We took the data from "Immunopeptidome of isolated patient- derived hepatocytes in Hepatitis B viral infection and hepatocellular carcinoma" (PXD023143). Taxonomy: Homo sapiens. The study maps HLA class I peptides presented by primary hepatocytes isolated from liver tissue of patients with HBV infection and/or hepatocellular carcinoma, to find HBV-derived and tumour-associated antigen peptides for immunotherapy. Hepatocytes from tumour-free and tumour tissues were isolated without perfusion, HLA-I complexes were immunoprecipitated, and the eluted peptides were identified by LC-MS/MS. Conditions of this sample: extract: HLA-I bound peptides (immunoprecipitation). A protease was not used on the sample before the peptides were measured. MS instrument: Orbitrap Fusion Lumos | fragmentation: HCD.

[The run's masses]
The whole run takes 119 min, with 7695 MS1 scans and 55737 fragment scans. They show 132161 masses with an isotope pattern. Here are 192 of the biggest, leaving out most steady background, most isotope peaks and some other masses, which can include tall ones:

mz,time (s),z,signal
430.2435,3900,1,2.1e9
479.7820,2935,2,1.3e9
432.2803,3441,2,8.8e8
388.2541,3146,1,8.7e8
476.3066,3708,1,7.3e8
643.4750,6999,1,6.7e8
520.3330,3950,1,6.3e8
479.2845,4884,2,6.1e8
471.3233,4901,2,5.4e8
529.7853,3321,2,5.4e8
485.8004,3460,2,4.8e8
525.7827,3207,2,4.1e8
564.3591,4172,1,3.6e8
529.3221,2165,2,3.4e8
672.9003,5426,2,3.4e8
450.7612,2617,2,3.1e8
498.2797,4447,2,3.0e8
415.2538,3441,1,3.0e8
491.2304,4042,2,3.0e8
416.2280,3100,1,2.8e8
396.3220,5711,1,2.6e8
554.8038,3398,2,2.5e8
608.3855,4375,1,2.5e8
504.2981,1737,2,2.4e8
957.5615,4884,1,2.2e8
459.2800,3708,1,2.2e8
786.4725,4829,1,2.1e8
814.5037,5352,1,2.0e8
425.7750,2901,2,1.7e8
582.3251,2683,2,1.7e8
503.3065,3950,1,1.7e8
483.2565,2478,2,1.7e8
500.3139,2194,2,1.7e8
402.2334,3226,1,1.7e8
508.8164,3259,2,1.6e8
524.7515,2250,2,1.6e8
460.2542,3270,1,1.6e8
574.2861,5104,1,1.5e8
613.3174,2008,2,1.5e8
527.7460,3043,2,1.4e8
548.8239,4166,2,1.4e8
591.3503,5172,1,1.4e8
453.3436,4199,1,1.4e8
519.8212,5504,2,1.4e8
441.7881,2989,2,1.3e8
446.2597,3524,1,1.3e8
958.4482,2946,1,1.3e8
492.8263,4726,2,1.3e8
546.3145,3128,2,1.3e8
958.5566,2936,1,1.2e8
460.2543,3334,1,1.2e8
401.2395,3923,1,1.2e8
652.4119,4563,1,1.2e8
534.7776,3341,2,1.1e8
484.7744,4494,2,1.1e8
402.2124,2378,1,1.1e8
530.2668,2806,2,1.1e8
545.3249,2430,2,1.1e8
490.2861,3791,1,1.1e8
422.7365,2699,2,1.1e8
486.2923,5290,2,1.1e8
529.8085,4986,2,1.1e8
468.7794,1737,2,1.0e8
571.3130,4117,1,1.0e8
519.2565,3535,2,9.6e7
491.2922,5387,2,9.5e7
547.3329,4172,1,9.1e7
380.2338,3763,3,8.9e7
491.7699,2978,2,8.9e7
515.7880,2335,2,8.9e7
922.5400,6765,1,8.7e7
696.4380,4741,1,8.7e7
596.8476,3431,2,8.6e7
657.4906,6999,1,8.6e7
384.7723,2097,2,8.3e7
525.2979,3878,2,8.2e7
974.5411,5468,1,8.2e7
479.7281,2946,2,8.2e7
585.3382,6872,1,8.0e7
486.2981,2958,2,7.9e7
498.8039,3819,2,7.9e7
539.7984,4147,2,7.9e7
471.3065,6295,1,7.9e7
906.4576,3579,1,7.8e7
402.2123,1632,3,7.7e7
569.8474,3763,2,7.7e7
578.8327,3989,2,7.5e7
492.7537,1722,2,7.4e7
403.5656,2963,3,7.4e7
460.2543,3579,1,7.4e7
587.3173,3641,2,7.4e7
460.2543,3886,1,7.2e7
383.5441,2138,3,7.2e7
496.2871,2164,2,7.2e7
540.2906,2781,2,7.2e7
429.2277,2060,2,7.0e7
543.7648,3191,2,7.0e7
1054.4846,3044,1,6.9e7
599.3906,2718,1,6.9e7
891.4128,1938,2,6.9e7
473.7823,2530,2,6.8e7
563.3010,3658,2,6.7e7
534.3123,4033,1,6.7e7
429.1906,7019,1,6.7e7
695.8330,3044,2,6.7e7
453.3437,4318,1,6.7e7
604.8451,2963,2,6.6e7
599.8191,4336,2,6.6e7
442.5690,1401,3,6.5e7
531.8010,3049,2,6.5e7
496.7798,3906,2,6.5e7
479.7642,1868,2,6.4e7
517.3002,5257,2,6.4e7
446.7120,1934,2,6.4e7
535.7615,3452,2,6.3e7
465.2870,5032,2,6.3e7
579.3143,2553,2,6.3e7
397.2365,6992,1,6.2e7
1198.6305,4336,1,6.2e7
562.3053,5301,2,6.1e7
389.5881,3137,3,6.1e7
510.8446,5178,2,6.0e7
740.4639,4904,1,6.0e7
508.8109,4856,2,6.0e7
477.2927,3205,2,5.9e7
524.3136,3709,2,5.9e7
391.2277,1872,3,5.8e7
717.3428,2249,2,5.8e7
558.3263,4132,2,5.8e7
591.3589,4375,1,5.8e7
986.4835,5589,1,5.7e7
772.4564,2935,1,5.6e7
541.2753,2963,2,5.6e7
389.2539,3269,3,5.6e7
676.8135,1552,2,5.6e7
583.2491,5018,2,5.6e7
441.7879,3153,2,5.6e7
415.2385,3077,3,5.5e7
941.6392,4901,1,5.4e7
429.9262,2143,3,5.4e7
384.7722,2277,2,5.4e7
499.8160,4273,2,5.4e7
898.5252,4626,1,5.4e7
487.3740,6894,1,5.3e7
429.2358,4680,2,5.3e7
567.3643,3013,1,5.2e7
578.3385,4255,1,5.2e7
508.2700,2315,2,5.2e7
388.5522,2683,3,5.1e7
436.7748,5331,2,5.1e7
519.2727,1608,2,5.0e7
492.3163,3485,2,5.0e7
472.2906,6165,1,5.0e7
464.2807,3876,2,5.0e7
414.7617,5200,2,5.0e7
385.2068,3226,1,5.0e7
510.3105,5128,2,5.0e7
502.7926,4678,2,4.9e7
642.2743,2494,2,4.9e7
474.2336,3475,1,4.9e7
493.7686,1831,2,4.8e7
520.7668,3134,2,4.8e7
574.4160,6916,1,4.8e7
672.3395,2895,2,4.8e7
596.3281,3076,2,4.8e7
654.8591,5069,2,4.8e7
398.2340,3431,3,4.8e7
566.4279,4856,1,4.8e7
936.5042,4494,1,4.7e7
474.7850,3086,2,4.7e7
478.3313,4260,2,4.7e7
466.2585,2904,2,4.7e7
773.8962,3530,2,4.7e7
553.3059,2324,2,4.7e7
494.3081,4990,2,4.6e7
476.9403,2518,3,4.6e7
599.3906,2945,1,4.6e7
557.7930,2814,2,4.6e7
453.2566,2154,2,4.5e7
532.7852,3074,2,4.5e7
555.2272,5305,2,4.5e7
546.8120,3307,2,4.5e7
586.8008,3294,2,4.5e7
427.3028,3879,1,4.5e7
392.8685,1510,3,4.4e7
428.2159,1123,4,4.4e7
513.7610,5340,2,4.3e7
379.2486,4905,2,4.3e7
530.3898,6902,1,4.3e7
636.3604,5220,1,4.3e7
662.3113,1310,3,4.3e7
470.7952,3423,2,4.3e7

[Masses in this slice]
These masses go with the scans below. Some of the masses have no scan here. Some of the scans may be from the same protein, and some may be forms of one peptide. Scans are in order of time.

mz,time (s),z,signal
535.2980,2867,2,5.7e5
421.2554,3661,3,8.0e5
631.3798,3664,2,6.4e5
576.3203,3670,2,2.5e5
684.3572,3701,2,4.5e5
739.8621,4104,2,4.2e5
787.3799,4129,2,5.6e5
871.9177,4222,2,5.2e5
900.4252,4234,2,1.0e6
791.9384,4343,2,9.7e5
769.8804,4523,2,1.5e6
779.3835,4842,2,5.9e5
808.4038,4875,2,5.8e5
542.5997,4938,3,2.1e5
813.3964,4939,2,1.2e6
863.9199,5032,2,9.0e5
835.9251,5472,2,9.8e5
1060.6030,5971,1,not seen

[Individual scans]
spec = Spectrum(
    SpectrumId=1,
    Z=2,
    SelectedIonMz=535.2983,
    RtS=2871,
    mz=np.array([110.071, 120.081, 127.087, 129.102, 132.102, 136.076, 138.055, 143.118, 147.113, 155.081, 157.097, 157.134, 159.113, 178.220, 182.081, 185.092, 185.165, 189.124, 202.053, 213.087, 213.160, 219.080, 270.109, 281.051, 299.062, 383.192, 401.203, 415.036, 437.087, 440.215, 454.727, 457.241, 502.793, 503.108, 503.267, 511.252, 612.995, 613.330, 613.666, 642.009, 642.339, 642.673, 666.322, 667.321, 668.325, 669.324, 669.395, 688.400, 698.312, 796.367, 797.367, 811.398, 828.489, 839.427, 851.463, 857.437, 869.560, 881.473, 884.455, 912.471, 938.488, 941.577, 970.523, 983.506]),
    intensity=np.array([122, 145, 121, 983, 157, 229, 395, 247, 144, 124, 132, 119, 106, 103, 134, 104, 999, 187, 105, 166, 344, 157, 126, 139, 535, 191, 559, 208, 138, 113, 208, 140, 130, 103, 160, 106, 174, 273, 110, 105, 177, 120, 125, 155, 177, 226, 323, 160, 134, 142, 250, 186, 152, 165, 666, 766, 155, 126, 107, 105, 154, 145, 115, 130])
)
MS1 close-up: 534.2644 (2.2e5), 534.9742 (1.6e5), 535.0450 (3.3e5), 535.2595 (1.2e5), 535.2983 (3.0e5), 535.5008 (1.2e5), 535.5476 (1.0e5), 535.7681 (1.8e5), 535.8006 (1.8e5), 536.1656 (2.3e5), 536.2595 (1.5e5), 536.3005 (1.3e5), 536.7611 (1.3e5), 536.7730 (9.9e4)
Peak identities: 132.10 -> y1 +L; 189.12 -> y2 +G; 401.20 -> y4 +PD; 857.44 -> y8; 970.52 -> y9 +I; 213.16 -> b2 +VI; 669.40 -> b6; 881.47 -> b8 +PD; 938.49 -> b9 +G; 383.19 -> y4-H2O; 511.25 -> y5-H2O; 839.43 -> y8-H2O; 185.17 -> a2; 270.11 -> int. PDG; 457.24 -> int. KAEQ
Leading candidate: VIKAEQPDGL
Posterior probability: 99%
Protein: Carbamoyl-phosphate synthase [ammonia], mitochondrial (CPS1, P31327)

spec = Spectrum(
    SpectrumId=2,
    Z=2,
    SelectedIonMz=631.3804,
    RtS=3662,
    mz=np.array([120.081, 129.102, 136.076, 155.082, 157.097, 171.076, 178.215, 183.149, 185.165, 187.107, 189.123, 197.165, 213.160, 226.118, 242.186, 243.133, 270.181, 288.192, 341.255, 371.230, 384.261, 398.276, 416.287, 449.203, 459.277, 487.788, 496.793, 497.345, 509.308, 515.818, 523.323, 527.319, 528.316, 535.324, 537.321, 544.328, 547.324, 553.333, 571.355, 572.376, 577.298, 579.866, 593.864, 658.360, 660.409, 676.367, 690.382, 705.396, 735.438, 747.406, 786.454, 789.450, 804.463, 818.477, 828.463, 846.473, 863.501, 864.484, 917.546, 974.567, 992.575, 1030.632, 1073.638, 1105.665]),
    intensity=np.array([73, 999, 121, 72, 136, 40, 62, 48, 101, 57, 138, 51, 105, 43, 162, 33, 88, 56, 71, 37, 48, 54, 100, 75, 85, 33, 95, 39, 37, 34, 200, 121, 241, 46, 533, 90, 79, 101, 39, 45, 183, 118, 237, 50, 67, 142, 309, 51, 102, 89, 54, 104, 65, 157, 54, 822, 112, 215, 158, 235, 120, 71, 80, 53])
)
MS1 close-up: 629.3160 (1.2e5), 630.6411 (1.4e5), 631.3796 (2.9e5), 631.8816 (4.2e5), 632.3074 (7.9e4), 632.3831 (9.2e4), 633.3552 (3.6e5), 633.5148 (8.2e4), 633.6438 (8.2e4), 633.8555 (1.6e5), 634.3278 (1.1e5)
Peak identities: 189.12 -> y2 +LG; 288.19 -> y3 +V; 416.29 -> y4 +K; 572.38 -> y6 +GV; 735.44 -> y7 +Y; 864.48 -> y8 +E; 992.58 -> y9 +K; 496.79 -> y9 2+; 1105.67 -> y10 +L; 553.33 -> y10 2+; 157.10 -> b2 +GV; 270.18 -> b3 +L; 398.28 -> b4 +K; 527.32 -> b5 +E; 690.38 -> b6 +Y; 747.41 -> b7 +G; 846.47 -> b8 +V; 974.57 -> b9 +K; 487.79 -> b9 2+; 1073.64 -> b10 +V; 537.32 -> b10 2+; 593.86 -> b11 2+ +L; 544.33 -> y10-H2O 2+; 509.31 -> b5-H2O; 828.46 -> b8-H2O; 528.32 -> b10-H2O 2+; 129.10 -> a2; 242.19 -> a3; 818.48 -> a8; 185.17 -> int. VL-CO; 213.16 -> int. VL; 341.26 -> int. VLK; 371.23 -> int. LKE; 384.26 -> int. GVKV; 449.20 -> int. EYGV; 136.08 -> imm Y
Leading candidate: GVLKEYGVKVLG
Posterior probability: 99%
Protein: Carbamoyl-phosphate synthase [ammonia], mitochondrial (CPS1, P31327)

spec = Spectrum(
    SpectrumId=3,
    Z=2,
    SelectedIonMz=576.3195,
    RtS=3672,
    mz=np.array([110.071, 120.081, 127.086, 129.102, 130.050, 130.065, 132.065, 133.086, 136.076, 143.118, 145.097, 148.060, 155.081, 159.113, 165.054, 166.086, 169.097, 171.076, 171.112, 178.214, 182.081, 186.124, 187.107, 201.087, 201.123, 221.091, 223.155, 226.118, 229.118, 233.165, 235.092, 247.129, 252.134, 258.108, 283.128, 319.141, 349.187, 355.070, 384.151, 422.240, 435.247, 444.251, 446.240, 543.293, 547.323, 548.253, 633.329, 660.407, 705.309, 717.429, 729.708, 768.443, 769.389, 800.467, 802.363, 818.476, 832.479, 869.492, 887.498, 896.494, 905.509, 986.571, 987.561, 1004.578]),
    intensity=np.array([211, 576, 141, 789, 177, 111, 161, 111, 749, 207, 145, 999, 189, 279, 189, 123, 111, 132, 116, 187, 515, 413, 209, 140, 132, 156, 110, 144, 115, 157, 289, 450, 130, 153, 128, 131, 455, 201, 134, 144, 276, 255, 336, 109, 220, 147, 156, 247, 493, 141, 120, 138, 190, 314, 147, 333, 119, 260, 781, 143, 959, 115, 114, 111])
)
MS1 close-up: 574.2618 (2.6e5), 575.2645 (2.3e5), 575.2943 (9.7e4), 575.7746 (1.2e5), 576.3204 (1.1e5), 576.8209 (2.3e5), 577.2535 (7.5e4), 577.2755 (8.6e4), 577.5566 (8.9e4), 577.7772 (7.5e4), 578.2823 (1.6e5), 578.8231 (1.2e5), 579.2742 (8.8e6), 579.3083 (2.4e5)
Peak identities: 148.06 -> y1 +E; 247.13 -> y2 +V; 832.48 -> y8; 221.09 -> b2 +YG; 547.32 -> b5 +VKV; 660.41 -> b6 +L; 717.43 -> b7 +G; 818.48 -> b8 +T; 905.51 -> b9 +S; 1004.58 -> b10 +V; 130.05 -> y1-H2O; 229.12 -> y2-H2O; 800.47 -> b8-H2O; 887.50 -> b9-H2O; 444.25 -> b9-H2O 2+; 986.57 -> b10-H2O; 136.08 -> imm Y
Leading candidate: YGVKVLGTSVE
Posterior probability: 99%
Protein: Carbamoyl-phosphate synthase [ammonia], mitochondrial (CPS1, P31327)

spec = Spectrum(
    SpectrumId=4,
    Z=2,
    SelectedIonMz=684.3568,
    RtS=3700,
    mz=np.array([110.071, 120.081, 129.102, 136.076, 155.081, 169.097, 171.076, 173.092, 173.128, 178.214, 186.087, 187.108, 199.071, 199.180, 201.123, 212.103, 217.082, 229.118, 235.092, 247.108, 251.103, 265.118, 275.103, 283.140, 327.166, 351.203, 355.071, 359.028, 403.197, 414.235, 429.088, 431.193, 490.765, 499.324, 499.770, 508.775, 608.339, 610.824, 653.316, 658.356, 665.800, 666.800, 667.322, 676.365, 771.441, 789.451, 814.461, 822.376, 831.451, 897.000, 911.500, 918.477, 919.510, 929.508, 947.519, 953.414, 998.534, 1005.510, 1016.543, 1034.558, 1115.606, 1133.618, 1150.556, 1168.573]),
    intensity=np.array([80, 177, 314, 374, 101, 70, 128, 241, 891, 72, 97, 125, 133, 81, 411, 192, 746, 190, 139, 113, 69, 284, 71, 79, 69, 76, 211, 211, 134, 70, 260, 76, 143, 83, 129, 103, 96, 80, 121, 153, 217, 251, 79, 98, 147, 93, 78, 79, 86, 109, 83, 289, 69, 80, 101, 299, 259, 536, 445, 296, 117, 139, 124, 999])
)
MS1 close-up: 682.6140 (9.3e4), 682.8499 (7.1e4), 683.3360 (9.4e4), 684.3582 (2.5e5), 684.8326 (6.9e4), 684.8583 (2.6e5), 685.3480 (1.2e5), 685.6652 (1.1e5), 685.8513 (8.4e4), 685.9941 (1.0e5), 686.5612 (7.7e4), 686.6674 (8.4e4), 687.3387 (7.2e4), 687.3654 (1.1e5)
Peak identities: 235.09 -> y2 +ES; 919.51 -> y9; 676.37 -> b6; 789.45 -> b7 +L; 947.52 -> b9 +GT; 1034.56 -> b10 +S; 1133.62 -> b11 +V; 217.08 -> y2-H2O; 610.82 -> y12-H2O 2+; 275.10 -> b2-H2O; 431.19 -> b4-H2O; 658.36 -> b6-H2O; 771.44 -> b7-H2O; 929.51 -> b9-H2O; 1016.54 -> b10-H2O; 508.78 -> b10-H2O 2+; 1115.61 -> b11-H2O; 265.12 -> a2; 136.08 -> imm Y
Leading candidate: EYGVKVLGTSVES
Posterior probability: 99%
Protein: Carbamoyl-phosphate synthase [ammonia], mitochondrial (CPS1, P31327)

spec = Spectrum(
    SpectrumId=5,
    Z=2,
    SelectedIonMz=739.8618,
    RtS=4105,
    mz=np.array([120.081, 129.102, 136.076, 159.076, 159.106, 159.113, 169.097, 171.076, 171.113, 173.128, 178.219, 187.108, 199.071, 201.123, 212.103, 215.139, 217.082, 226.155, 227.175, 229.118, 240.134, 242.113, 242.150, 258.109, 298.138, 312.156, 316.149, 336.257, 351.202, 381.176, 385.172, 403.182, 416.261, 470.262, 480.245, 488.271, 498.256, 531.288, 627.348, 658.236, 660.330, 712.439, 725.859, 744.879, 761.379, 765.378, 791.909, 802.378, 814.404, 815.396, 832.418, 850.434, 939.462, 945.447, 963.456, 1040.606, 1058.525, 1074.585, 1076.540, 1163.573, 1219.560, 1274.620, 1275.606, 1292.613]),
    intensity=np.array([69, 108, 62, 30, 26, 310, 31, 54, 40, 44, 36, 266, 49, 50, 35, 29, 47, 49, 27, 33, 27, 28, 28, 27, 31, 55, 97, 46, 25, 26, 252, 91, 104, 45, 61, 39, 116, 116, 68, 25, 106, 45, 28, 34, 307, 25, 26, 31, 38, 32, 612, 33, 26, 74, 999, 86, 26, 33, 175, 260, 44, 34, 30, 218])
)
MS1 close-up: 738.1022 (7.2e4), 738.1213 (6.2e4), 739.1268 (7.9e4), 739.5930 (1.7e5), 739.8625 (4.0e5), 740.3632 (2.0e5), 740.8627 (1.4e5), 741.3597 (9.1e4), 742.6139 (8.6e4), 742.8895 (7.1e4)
Peak identities: 416.26 -> y3 +RQL; 531.29 -> y4 +D; 660.33 -> y5 +E; 761.38 -> y6 +T; 832.42 -> y7 +A; 963.46 -> y8 +M; 1076.54 -> y9 +I; 1163.57 -> y10 +S; 1292.61 -> y11 +E; 187.11 -> b2 +SV; 316.15 -> b3 +E; 403.18 -> b4 +S; 1219.56 -> b11; 242.15 -> y2-H2O; 814.40 -> y7-H2O; 815.40 -> y7-NH3; 945.45 -> y8-H2O; 1058.53 -> y9-H2O; 169.10 -> b2-H2O; 298.14 -> b3-H2O; 385.17 -> b4-H2O; 498.26 -> b5-H2O; 159.11 -> a2; 173.13 -> int. SI-CO; 199.07 -> int. ES-H2O; 201.12 -> int. SI; 217.08 -> int. ES; 229.12 -> int. VE
Leading candidate: SVESIMATEDRQL
Posterior probability: 99%
Protein: Carbamoyl-phosphate synthase [ammonia], mitochondrial (CPS1, P31327)

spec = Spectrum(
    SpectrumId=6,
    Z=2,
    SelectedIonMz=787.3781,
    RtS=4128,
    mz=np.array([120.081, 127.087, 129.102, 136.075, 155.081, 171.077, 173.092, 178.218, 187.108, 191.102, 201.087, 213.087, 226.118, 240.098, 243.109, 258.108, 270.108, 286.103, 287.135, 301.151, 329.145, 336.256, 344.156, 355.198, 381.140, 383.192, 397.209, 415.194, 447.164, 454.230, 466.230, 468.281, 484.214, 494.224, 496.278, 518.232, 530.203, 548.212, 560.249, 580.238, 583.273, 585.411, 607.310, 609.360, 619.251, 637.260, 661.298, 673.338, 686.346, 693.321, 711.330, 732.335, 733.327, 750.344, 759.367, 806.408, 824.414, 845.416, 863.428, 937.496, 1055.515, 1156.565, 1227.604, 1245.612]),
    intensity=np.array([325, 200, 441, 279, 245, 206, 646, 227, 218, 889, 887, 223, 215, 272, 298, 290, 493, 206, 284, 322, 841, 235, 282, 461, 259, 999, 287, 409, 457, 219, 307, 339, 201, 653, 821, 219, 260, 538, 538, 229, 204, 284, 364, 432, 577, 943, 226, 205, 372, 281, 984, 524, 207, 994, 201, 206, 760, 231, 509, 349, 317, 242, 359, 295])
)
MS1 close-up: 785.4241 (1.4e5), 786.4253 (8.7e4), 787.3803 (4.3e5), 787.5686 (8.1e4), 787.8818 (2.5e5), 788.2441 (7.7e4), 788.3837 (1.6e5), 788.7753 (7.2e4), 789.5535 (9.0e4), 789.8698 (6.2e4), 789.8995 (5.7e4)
Peak identities: 191.10 -> y2 +TA; 580.24 -> y6; 637.26 -> y7 +G; 750.34 -> y8 +L; 863.43 -> y9 +I; 1245.61 -> y13; 201.09 -> b2 +AE; 329.15 -> b3 +Q; 711.33 -> b7; 824.41 -> b8 +I; 937.50 -> b9 +L; 415.19 -> y5-H2O; 619.25 -> y7-H2O; 686.35 -> y8-CH4SO; 732.34 -> y8-H2O; 845.42 -> y9-H2O; 1227.60 -> y13-H2O; 693.32 -> b7-H2O; 806.41 -> b8-H2O; 173.09 -> a2; 301.15 -> a3; 213.09 -> int. PD; 226.12 -> int. QP; 240.10 -> int. EQ-H2O; 243.11 -> int. GGQ; 258.11 -> int. EQ; 270.11 -> int. PDG; 287.14 -> int. GQT; 344.16 -> int. GGQT; 383.19 -> int. PDGL; 496.28 -> int. PDGLI; 609.36 -> int. PDGLIL
Leading candidate: AEQPDGLILGM[Oxidation]GGQTA
Posterior probability: 90%
Protein: Carbamoyl-phosphate synthase [ammonia], mitochondrial (CPS1, P31327)

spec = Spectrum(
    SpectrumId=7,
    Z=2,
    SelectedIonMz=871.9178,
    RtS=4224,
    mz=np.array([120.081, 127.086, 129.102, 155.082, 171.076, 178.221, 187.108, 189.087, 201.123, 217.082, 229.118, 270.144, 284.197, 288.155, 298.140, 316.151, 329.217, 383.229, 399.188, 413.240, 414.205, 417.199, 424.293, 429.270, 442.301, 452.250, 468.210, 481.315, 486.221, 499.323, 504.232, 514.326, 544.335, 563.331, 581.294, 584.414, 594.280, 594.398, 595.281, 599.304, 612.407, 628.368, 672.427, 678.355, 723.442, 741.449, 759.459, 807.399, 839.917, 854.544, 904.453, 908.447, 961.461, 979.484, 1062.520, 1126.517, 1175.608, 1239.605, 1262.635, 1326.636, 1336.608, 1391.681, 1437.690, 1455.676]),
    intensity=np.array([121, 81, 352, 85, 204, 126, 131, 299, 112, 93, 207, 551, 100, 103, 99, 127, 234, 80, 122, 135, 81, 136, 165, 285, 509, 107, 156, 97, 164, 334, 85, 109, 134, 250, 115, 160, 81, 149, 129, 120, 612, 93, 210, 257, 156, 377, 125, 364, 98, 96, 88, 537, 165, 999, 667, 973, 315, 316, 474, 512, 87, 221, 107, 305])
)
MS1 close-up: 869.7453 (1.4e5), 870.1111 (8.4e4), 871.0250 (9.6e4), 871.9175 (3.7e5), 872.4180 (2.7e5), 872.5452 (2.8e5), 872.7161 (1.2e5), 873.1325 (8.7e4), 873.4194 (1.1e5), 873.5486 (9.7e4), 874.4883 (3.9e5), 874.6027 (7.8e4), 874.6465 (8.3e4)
Peak identities: 563.33 -> y4; 678.36 -> y5 +D; 807.40 -> y6 +E; 908.45 -> y7 +T; 979.48 -> y8 +A; 1126.52 -> y9 +M[Oxidation]; 1239.61 -> y10 +I; 1326.64 -> y11 +S; 1455.68 -> y12 +E; 189.09 -> b2 +TS; 288.16 -> b3 +V; 417.20 -> b4 +E; 504.23 -> b5 +S; 1336.61 -> b12; 1062.52 -> y9-CH4SO; 1175.61 -> y10-CH4SO; 1262.64 -> y11-CH4SO; 1391.68 -> y12-CH4SO; 171.08 -> b2-H2O; 270.14 -> b3-H2O; 399.19 -> b4-H2O; 486.22 -> b5-H2O; 599.30 -> b6-H2O; 839.92 -> parent-CH4SO 2+; 187.11 -> int. SV; 201.12 -> int. SI; 217.08 -> int. ES; 229.12 -> int. VE; 298.14 -> int. SVE-H2O; 316.15 -> int. SVE; 120.08 -> imm F
Leading candidate: TSVESIM[Oxidation]ATEDRQLF
Posterior probability: 99%
Protein: Carbamoyl-phosphate synthase [ammonia], mitochondrial (CPS1, P31327)

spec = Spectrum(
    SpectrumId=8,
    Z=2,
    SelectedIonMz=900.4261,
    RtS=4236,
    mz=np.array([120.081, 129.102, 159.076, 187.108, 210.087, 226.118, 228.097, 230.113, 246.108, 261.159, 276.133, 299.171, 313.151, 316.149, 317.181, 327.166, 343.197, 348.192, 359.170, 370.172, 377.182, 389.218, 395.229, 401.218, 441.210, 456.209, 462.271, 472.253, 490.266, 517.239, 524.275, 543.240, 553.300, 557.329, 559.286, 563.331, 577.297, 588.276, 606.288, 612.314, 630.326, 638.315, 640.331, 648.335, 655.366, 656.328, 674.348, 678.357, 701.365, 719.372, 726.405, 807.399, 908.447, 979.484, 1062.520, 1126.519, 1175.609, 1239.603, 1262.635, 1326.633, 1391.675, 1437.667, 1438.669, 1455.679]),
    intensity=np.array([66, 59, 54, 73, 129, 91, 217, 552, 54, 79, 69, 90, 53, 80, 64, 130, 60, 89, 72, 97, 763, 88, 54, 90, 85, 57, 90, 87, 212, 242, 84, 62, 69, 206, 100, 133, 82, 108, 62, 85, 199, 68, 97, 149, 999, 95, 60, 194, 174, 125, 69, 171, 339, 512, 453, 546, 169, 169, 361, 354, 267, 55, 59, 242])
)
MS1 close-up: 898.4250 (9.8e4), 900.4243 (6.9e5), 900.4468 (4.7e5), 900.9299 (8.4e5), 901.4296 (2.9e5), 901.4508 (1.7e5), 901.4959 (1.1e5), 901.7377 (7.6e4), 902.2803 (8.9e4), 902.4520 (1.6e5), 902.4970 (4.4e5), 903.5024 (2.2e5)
Compared with scan 7, this peptide measures about 57.02 Da heavier. Recurring here: that scan's y5, y6, y7, y8, y9, y10, y11 and y12. Moved by the same mass: scan 7's b2 to 246.11 (b3 here).
Peak identities: 563.33 -> y4; 678.36 -> y5 +D; 807.40 -> y6 +E; 908.45 -> y7 +T; 979.48 -> y8 +A; 1126.52 -> y9 +M[Oxidation]; 1239.60 -> y10 +I; 1326.63 -> y11 +S; 1455.68 -> y12 +E; 159.08 -> b2 +GT; 246.11 -> b3 +S; 261.16 -> y2-H2O; 389.22 -> y3-H2O; 1062.52 -> y9-CH4SO; 1175.61 -> y10-CH4SO; 1262.64 -> y11-CH4SO; 1391.68 -> y12-CH4SO; 1437.67 -> y12-H2O; 228.10 -> b3-H2O; 327.17 -> b4-H2O; 456.21 -> b5-H2O; 543.24 -> b6-H2O; 656.33 -> b7-H2O; 316.15 -> int. SVE; 120.08 -> imm F; 1438.67 -> y12-H2O iso1
Leading candidate: GTSVESIM[Oxidation]ATEDRQLF
Posterior probability: 99%
Protein: Carbamoyl-phosphate synthase [ammonia], mitochondrial (CPS1, P31327)

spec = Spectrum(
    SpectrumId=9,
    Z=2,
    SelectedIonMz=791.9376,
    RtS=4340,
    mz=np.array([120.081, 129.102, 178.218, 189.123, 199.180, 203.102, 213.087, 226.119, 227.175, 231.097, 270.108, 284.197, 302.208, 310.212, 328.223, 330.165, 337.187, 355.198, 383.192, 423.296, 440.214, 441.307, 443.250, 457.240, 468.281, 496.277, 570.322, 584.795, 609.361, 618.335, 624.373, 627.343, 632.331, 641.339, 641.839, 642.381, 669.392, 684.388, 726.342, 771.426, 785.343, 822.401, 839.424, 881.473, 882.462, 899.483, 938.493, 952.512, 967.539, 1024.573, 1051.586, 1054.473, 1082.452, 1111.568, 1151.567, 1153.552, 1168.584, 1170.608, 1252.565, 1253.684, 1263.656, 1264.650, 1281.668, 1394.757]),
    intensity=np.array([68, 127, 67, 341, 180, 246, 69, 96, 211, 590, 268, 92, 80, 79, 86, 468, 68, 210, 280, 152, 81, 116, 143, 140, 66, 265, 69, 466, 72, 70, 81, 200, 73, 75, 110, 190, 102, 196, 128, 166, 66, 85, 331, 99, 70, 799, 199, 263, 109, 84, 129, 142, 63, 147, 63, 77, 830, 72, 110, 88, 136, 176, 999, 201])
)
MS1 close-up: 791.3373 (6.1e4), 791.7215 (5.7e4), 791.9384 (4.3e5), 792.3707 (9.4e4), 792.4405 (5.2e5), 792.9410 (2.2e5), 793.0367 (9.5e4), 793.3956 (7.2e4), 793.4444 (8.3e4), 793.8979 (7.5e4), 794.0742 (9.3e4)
Peak identities: 189.12 -> y2 +LG; 302.21 -> y3 +I; 684.39 -> y7; 231.10 -> b2 +TE; 330.17 -> b3 +V; 443.25 -> b4 +I; 642.38 -> b6 +KA; 771.43 -> b7 +E; 899.48 -> b8 +Q; 1111.57 -> b10 +PD; 1168.58 -> b11 +G; 584.80 -> b11 2+; 1281.67 -> b12 +L; 641.34 -> b12 2+; 1394.76 -> b13 +I; 284.20 -> y3-H2O; 213.09 -> b2-H2O; 624.37 -> b6-H2O; 881.47 -> b8-H2O; 882.46 -> b8-NH3; 1151.57 -> b11-NH3; 1263.66 -> b12-H2O; 1264.65 -> b12-NH3; 632.33 -> b12-H2O 2+; 203.10 -> a2; 199.18 -> int. LI-CO; 226.12 -> int. QP; 227.18 -> int. LI; 270.11 -> int. PDG; 383.19 -> int. PDGL; 457.24 -> int. KAEQ; 496.28 -> int. PDGLI; 609.36 -> int. PDGLIL; 641.84 -> b12 2+ iso1
Leading candidate: TEVIKAEQPDGLILG
Posterior probability: 99%
Protein: Carbamoyl-phosphate synthase [ammonia], mitochondrial (CPS1, P31327)

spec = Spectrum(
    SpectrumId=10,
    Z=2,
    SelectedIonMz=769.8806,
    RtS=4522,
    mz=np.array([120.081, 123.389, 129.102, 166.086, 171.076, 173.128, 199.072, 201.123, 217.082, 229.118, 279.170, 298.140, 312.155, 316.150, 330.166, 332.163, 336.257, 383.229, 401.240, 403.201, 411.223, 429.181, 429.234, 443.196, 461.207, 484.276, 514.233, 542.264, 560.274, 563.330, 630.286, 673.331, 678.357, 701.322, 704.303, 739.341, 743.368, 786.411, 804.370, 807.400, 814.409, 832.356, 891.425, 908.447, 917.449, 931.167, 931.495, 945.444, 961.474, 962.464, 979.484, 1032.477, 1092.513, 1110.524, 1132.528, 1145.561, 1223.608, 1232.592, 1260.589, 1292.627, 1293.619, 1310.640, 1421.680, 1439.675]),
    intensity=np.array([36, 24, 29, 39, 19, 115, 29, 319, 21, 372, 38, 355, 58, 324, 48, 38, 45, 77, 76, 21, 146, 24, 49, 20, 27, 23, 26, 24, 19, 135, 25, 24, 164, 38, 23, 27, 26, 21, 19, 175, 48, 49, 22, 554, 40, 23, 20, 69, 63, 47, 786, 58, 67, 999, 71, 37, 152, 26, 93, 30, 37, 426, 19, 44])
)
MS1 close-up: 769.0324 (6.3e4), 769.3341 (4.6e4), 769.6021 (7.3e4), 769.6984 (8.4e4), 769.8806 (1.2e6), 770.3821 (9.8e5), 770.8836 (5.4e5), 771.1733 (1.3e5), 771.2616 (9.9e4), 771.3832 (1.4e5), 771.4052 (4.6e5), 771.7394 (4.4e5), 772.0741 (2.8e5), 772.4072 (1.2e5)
Compared with scan 7, the neutral mass is about 204.07 Da lighter. Recurring here: that scan's y4, y5, y6, y7 and y8. Moved by the same mass: that scan's b12 to 1132.53 (b10 here).
Peak identities: 166.09 -> y1 +F; 279.17 -> y2 +L; 563.33 -> y4 +RQ; 678.36 -> y5 +D; 807.40 -> y6 +E; 908.45 -> y7 +T; 979.48 -> y8 +A; 1110.52 -> y9 +M; 1223.61 -> y10 +I; 1310.64 -> y11 +S; 1439.68 -> y12 +E; 229.12 -> b2 +VE; 316.15 -> b3 +S; 429.23 -> b4 +I; 560.27 -> b5 +M; 1132.53 -> b10; 1260.59 -> b11 +Q; 891.43 -> y7-NH3; 961.47 -> y8-H2O; 962.46 -> y8-NH3; 1092.51 -> y9-H2O; 1292.63 -> y11-H2O; 1293.62 -> y11-NH3; 1421.68 -> y12-H2O; 298.14 -> b3-H2O; 411.22 -> b4-H2O; 542.26 -> b5-H2O; 201.12 -> a2; 401.24 -> a4; 1232.59 -> a11; 199.07 -> int. ES-H2O; 217.08 -> int. ES; 312.16 -> int. ESI-H2O; 330.17 -> int. ESI; 332.16 -> int. SIM; 403.20 -> int. SIMA; 461.21 -> int. ESIM; 120.08 -> imm F
Leading candidate: VESIMATEDRQLF
Posterior probability: 99%
Protein: Carbamoyl-phosphate synthase [ammonia], mitochondrial (CPS1, P31327)

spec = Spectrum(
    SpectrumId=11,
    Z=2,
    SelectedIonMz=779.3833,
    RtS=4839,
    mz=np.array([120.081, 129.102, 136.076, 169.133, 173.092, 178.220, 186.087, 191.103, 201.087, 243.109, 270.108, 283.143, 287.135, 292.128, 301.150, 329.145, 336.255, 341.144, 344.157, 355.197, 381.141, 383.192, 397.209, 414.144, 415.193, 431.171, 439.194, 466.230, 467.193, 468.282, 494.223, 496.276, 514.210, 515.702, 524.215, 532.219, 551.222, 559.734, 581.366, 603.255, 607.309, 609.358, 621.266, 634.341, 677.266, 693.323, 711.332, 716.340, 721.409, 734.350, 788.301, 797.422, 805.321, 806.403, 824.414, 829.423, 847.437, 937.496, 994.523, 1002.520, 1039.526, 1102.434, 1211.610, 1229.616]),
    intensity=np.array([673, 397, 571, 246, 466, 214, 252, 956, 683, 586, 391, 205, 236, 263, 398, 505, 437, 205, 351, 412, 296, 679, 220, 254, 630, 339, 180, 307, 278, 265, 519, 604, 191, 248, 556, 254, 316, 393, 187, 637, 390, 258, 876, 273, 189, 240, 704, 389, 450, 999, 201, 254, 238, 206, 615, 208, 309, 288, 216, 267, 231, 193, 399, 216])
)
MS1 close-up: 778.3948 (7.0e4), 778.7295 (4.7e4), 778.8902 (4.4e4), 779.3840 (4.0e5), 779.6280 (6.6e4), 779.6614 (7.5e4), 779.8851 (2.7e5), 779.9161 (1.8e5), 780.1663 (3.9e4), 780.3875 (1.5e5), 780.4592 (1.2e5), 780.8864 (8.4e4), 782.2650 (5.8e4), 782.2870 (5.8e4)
Compared with scan 6, this peptide measures about 15.99 Da lighter. Shared peaks include that scan's b2, b3, b7, b8, b9 and y2. Moved by the same mass: scan 6's y7 to 621.27, y8 to 734.35, y9 to 847.44, y13 to 1229.62.
Peak identities: 191.10 -> y2 +TA; 621.27 -> y7; 734.35 -> y8 +L; 847.44 -> y9 +I; 1229.62 -> y13; 201.09 -> b2 +AE; 329.15 -> b3 +Q; 711.33 -> b7; 824.41 -> b8 +I; 937.50 -> b9 +L; 994.52 -> b10 +G; 415.19 -> y5-H2O; 603.26 -> y7-H2O; 716.34 -> y8-H2O; 829.42 -> y9-H2O; 1211.61 -> y13-H2O; 693.32 -> b7-H2O; 806.40 -> b8-H2O; 173.09 -> a2; 301.15 -> a3; 186.09 -> int. GQ; 243.11 -> int. GGQ; 270.11 -> int. PDG; 287.14 -> int. GQT; 341.14 -> int. QPD; 344.16 -> int. GGQT; 383.19 -> int. PDGL; 496.28 -> int. PDGLI; 609.36 -> int. PDGLIL
Leading candidate: AEQPDGLILGMGGQTA
Posterior probability: 90%
Protein: Carbamoyl-phosphate synthase [ammonia], mitochondrial (CPS1, P31327)

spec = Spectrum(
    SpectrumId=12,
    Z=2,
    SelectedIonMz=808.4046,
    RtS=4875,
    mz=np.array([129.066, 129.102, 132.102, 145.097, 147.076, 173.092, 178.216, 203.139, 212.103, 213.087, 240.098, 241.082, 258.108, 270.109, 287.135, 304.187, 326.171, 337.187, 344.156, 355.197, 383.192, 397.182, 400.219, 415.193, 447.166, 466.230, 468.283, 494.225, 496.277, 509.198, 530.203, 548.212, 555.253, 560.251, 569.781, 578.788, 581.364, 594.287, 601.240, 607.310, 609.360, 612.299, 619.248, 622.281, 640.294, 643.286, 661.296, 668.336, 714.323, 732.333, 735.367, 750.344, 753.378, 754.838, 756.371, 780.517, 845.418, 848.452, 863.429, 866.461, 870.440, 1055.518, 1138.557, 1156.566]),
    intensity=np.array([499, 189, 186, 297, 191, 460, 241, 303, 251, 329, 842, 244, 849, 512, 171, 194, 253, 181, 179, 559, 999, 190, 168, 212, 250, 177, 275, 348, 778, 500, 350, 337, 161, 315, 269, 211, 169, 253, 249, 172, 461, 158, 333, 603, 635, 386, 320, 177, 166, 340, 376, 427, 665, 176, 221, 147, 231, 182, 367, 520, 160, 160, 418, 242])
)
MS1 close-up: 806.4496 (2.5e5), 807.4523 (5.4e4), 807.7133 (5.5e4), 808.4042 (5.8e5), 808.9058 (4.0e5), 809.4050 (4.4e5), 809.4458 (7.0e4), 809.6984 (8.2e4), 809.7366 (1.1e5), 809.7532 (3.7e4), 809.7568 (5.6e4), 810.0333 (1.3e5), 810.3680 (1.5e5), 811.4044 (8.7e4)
Peak identities: 132.10 -> y1 +L; 203.14 -> y2 +A; 304.19 -> y3 +T; 750.34 -> y8; 863.43 -> y9 +L; 258.11 -> b2 +EQ; 640.29 -> b6; 753.38 -> b7 +I; 866.46 -> b8 +L; 732.33 -> y8-H2O; 845.42 -> y9-H2O; 240.10 -> b2-H2O; 241.08 -> b2-NH3; 509.20 -> b5-H2O; 622.28 -> b6-H2O; 735.37 -> b7-H2O; 848.45 -> b8-H2O; 612.30 -> a6; 270.11 -> int. PDG; 287.14 -> int. GQT; 344.16 -> int. GGQT; 383.19 -> int. PDGL; 496.28 -> int. PDGLI; 609.36 -> int. PDGLIL
Leading candidate: EQPDGLILGM[Oxidation]GGQTAL
Posterior probability: 90%
Protein: Carbamoyl-phosphate synthase [ammonia], mitochondrial (CPS1, P31327)

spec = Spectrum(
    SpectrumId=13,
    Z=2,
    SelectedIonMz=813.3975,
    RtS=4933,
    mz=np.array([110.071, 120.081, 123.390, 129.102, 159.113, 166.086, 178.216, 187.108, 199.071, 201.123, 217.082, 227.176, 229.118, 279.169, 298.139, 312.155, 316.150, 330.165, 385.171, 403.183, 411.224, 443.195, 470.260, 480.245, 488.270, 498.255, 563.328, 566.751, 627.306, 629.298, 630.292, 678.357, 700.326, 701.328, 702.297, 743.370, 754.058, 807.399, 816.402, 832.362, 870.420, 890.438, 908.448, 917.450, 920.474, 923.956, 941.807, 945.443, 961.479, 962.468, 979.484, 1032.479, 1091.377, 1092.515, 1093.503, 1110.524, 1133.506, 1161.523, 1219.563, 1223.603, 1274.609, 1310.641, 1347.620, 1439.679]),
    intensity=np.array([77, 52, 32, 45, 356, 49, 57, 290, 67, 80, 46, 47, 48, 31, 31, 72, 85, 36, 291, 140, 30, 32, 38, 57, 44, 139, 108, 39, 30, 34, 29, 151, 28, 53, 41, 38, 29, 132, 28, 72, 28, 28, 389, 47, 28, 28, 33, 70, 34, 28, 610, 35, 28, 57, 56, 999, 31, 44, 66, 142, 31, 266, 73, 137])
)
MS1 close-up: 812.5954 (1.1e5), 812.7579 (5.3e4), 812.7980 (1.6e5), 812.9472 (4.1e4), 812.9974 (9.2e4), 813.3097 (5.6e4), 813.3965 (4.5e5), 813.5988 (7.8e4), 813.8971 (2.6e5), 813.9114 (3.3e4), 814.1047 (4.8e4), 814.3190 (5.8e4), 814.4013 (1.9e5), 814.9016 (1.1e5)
Against scan 10, the neutral mass is about 87.03 Da heavier. The peaks in common include scan 10's y5, y6, y7, y8, y9, y10, y11 and y12. Moved by the same mass: scan 10's b2 to 316.15 (b3 here), b3 to 403.18 (b4 here), b10 to 1219.56 (b11 here), b11 to 1347.62 (b12 here).
Peak identities: 166.09 -> y1 +F; 279.17 -> y2 +L; 563.33 -> y4 +RQ; 678.36 -> y5 +D; 807.40 -> y6 +E; 908.45 -> y7 +T; 979.48 -> y8 +A; 1110.52 -> y9 +M; 1223.60 -> y10 +I; 1310.64 -> y11 +S; 1439.68 -> y12 +E; 187.11 -> b2 +SV; 316.15 -> b3 +E; 403.18 -> b4 +S; 1219.56 -> b11; 1347.62 -> b12 +Q; 890.44 -> y7-H2O; 961.48 -> y8-H2O; 1092.52 -> y9-H2O; 1093.50 -> y9-NH3; 298.14 -> b3-H2O; 385.17 -> b4-H2O; 498.26 -> b5-H2O; 629.30 -> b6-H2O; 159.11 -> a2; 199.07 -> int. ES-H2O; 201.12 -> int. SI; 217.08 -> int. ES; 229.12 -> int. VE; 312.16 -> int. ESI-H2O; 330.17 -> int. ESI; 120.08 -> imm F
Leading candidate: SVESIMATEDRQLF
Posterior probability: 99%
Protein: Carbamoyl-phosphate synthase [ammonia], mitochondrial (CPS1, P31327)

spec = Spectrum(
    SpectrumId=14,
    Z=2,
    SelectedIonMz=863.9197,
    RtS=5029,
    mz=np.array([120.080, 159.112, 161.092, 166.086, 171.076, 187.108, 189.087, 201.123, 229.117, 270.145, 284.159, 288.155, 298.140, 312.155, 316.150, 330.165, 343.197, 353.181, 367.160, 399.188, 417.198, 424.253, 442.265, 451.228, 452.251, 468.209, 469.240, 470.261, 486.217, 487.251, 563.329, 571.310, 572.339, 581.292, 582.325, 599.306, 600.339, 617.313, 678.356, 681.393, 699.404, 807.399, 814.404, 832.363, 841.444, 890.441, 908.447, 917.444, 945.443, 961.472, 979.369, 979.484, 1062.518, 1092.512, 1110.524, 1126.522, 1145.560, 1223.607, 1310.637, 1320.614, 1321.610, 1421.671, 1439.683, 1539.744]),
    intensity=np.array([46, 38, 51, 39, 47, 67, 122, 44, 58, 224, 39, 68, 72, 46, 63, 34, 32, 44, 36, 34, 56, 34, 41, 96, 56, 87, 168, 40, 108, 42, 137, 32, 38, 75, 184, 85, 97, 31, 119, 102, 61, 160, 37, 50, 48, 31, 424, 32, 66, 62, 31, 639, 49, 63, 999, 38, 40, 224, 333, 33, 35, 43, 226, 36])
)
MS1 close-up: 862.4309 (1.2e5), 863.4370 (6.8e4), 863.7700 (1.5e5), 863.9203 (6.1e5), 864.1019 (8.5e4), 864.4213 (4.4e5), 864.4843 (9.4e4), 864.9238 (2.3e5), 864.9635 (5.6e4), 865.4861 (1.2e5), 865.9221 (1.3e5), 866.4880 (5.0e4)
Compared with scan 7, this peptide measures about 16.00 Da lighter. The peaks in common include scan 7's b2, b3, b4, y4, y5, y6, y7 and y8. Moved by the same mass: scan 7's b12 to 1320.61, y9 to 1110.52, y10 to 1223.61, y11 to 1310.64, y12 to 1439.68.
Peak identities: 166.09 -> y1 +F; 563.33 -> y4 +RQL; 678.36 -> y5 +D; 807.40 -> y6 +E; 908.45 -> y7 +T; 979.48 -> y8 +A; 1110.52 -> y9 +M; 1223.61 -> y10 +I; 1310.64 -> y11 +S; 1439.68 -> y12 +E; 189.09 -> b2 +TS; 288.16 -> b3 +V; 417.20 -> b4 +E; 617.31 -> b6 +SI; 1320.61 -> b12; 890.44 -> y7-H2O; 961.47 -> y8-H2O; 1092.51 -> y9-H2O; 1421.67 -> y12-H2O; 171.08 -> b2-H2O; 270.15 -> b3-H2O; 399.19 -> b4-H2O; 486.22 -> b5-H2O; 599.31 -> b6-H2O; 161.09 -> a2; 159.11 -> int. SV-CO; 187.11 -> int. SV; 201.12 -> int. SI; 229.12 -> int. VE; 298.14 -> int. SVE-H2O; 312.16 -> int. ESI-H2O; 316.15 -> int. SVE; 330.17 -> int. ESI; 120.08 -> imm F; 1321.61 -> b12 iso1
Leading candidate: TSVESIMATEDRQLF
Posterior probability: 99%
Protein: Carbamoyl-phosphate synthase [ammonia], mitochondrial (CPS1, P31327)

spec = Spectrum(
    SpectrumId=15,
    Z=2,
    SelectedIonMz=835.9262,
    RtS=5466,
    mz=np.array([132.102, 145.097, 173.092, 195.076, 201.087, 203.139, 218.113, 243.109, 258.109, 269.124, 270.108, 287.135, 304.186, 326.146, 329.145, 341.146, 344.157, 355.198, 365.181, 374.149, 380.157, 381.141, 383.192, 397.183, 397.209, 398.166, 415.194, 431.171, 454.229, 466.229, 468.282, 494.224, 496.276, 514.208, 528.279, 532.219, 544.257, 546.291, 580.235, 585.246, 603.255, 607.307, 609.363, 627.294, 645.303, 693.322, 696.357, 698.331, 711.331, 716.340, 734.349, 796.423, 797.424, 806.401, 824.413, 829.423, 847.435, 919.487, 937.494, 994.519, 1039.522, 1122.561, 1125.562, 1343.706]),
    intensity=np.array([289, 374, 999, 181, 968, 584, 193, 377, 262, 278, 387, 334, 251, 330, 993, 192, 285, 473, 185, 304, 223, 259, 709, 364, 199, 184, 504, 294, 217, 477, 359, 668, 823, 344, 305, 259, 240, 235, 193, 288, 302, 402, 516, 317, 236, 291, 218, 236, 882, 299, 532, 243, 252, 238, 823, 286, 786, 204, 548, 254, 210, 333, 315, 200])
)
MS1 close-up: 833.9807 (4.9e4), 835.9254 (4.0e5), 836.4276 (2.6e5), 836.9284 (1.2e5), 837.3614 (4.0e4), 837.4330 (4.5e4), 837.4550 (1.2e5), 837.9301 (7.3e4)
Against scan 11, this peptide measures about 113.09 Da heavier. The peaks in common include that scan's b2, b3, b7, b8, b9 and b10. Moved by the same mass: scan 11's y2 to 304.19 (y3 here), y7 to 734.35 (y8 here), y8 to 847.44 (y9 here).
Peak identities: 132.10 -> y1 +L; 203.14 -> y2 +A; 304.19 -> y3 +T; 546.29 -> y6 +GGQ; 734.35 -> y8 +GM; 847.44 -> y9 +L; 201.09 -> b2 +AE; 329.15 -> b3 +Q; 711.33 -> b7; 824.41 -> b8 +I; 937.49 -> b9 +L; 994.52 -> b10 +G; 1125.56 -> b11 +M; 528.28 -> y6-H2O; 716.34 -> y8-H2O; 829.42 -> y9-H2O; 580.24 -> b6-H2O; 693.32 -> b7-H2O; 806.40 -> b8-H2O; 919.49 -> b9-H2O; 173.09 -> a2; 796.42 -> a8; 243.11 -> int. GGQ; 258.11 -> int. EQ; 269.12 -> int. GQT-H2O; 270.11 -> int. PDG; 287.14 -> int. GQT; 341.15 -> int. QPD; 344.16 -> int. GGQT; 374.15 -> int. MGGQ; 383.19 -> int. PDGL; 398.17 -> int. QPDG; 496.28 -> int. PDGLI; 609.36 -> int. PDGLIL
Leading candidate: AEQPDGLILGMGGQTAL
Posterior probability: 99%
Protein: Carbamoyl-phosphate synthase [ammonia], mitochondrial (CPS1, P31327)

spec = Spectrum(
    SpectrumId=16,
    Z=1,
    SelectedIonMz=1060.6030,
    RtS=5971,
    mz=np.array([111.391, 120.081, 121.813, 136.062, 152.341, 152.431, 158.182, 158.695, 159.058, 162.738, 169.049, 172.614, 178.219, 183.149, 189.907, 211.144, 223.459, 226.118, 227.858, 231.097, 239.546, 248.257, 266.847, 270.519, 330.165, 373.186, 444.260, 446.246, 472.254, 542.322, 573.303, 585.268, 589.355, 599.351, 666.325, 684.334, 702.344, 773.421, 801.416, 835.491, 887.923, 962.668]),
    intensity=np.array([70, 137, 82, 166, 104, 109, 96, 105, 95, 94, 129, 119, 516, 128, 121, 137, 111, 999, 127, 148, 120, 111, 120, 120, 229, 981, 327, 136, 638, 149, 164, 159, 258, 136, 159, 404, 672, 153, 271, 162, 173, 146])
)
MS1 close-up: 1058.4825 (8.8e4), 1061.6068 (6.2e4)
Peak identities: 589.36 -> y5; 835.49 -> y7 +FV; 226.12 -> b2 +PQ; 373.19 -> b3 +F; 472.25 -> b4 +V; 573.30 -> b5 +T; 702.34 -> b6 +E; 801.42 -> b7 +V; 684.33 -> b6-H2O; 444.26 -> a4; 773.42 -> a7; 231.10 -> int. TE; 330.17 -> int. VTE; 120.08 -> imm F
Leading candidate: PQFVTEVIK
Posterior probability: 99%
Protein: Carbamoyl-phosphate synthase [ammonia], mitochondrial (CPS1, P31327)

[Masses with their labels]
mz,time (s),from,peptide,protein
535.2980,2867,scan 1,VIKAEQPDGL,CPS1
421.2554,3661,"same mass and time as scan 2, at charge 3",GVLKEYGVKVLG,CPS1
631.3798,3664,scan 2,GVLKEYGVKVLG,CPS1
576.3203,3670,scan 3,YGVKVLGTSVE,CPS1
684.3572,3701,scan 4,EYGVKVLGTSVES,CPS1
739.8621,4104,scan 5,SVESIMATEDRQL,CPS1
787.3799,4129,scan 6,AEQPDGLILGM[Oxidation]GGQTA,CPS1
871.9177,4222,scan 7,TSVESIM[Oxidation]ATEDRQLF,CPS1
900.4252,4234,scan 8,GTSVESIM[Oxidation]ATEDRQLF,CPS1
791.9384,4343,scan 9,TEVIKAEQPDGLILG,CPS1
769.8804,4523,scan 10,VESIMATEDRQLF,CPS1
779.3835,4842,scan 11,AEQPDGLILGMGGQTA,CPS1
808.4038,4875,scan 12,EQPDGLILGM[Oxidation]GGQTAL,CPS1
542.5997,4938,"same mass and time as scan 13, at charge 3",SVESIMATEDRQLF,CPS1
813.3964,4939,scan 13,SVESIMATEDRQLF,CPS1
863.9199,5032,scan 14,TSVESIMATEDRQLF,CPS1
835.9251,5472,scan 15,AEQPDGLILGMGGQTAL,CPS1
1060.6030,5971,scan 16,PQFVTEVIK,CPS1

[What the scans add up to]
- Scans 1, 2, 3, 4, 5, 6, 7, 8, 9, 10, 11, 12, 13, 14, 15 and 16: 14 peptides of Carbamoyl-phosphate synthase [ammonia], mitochondrial (CPS1, P31327). These scans cover residues 489-514 and 524-550 of its 1500 residues.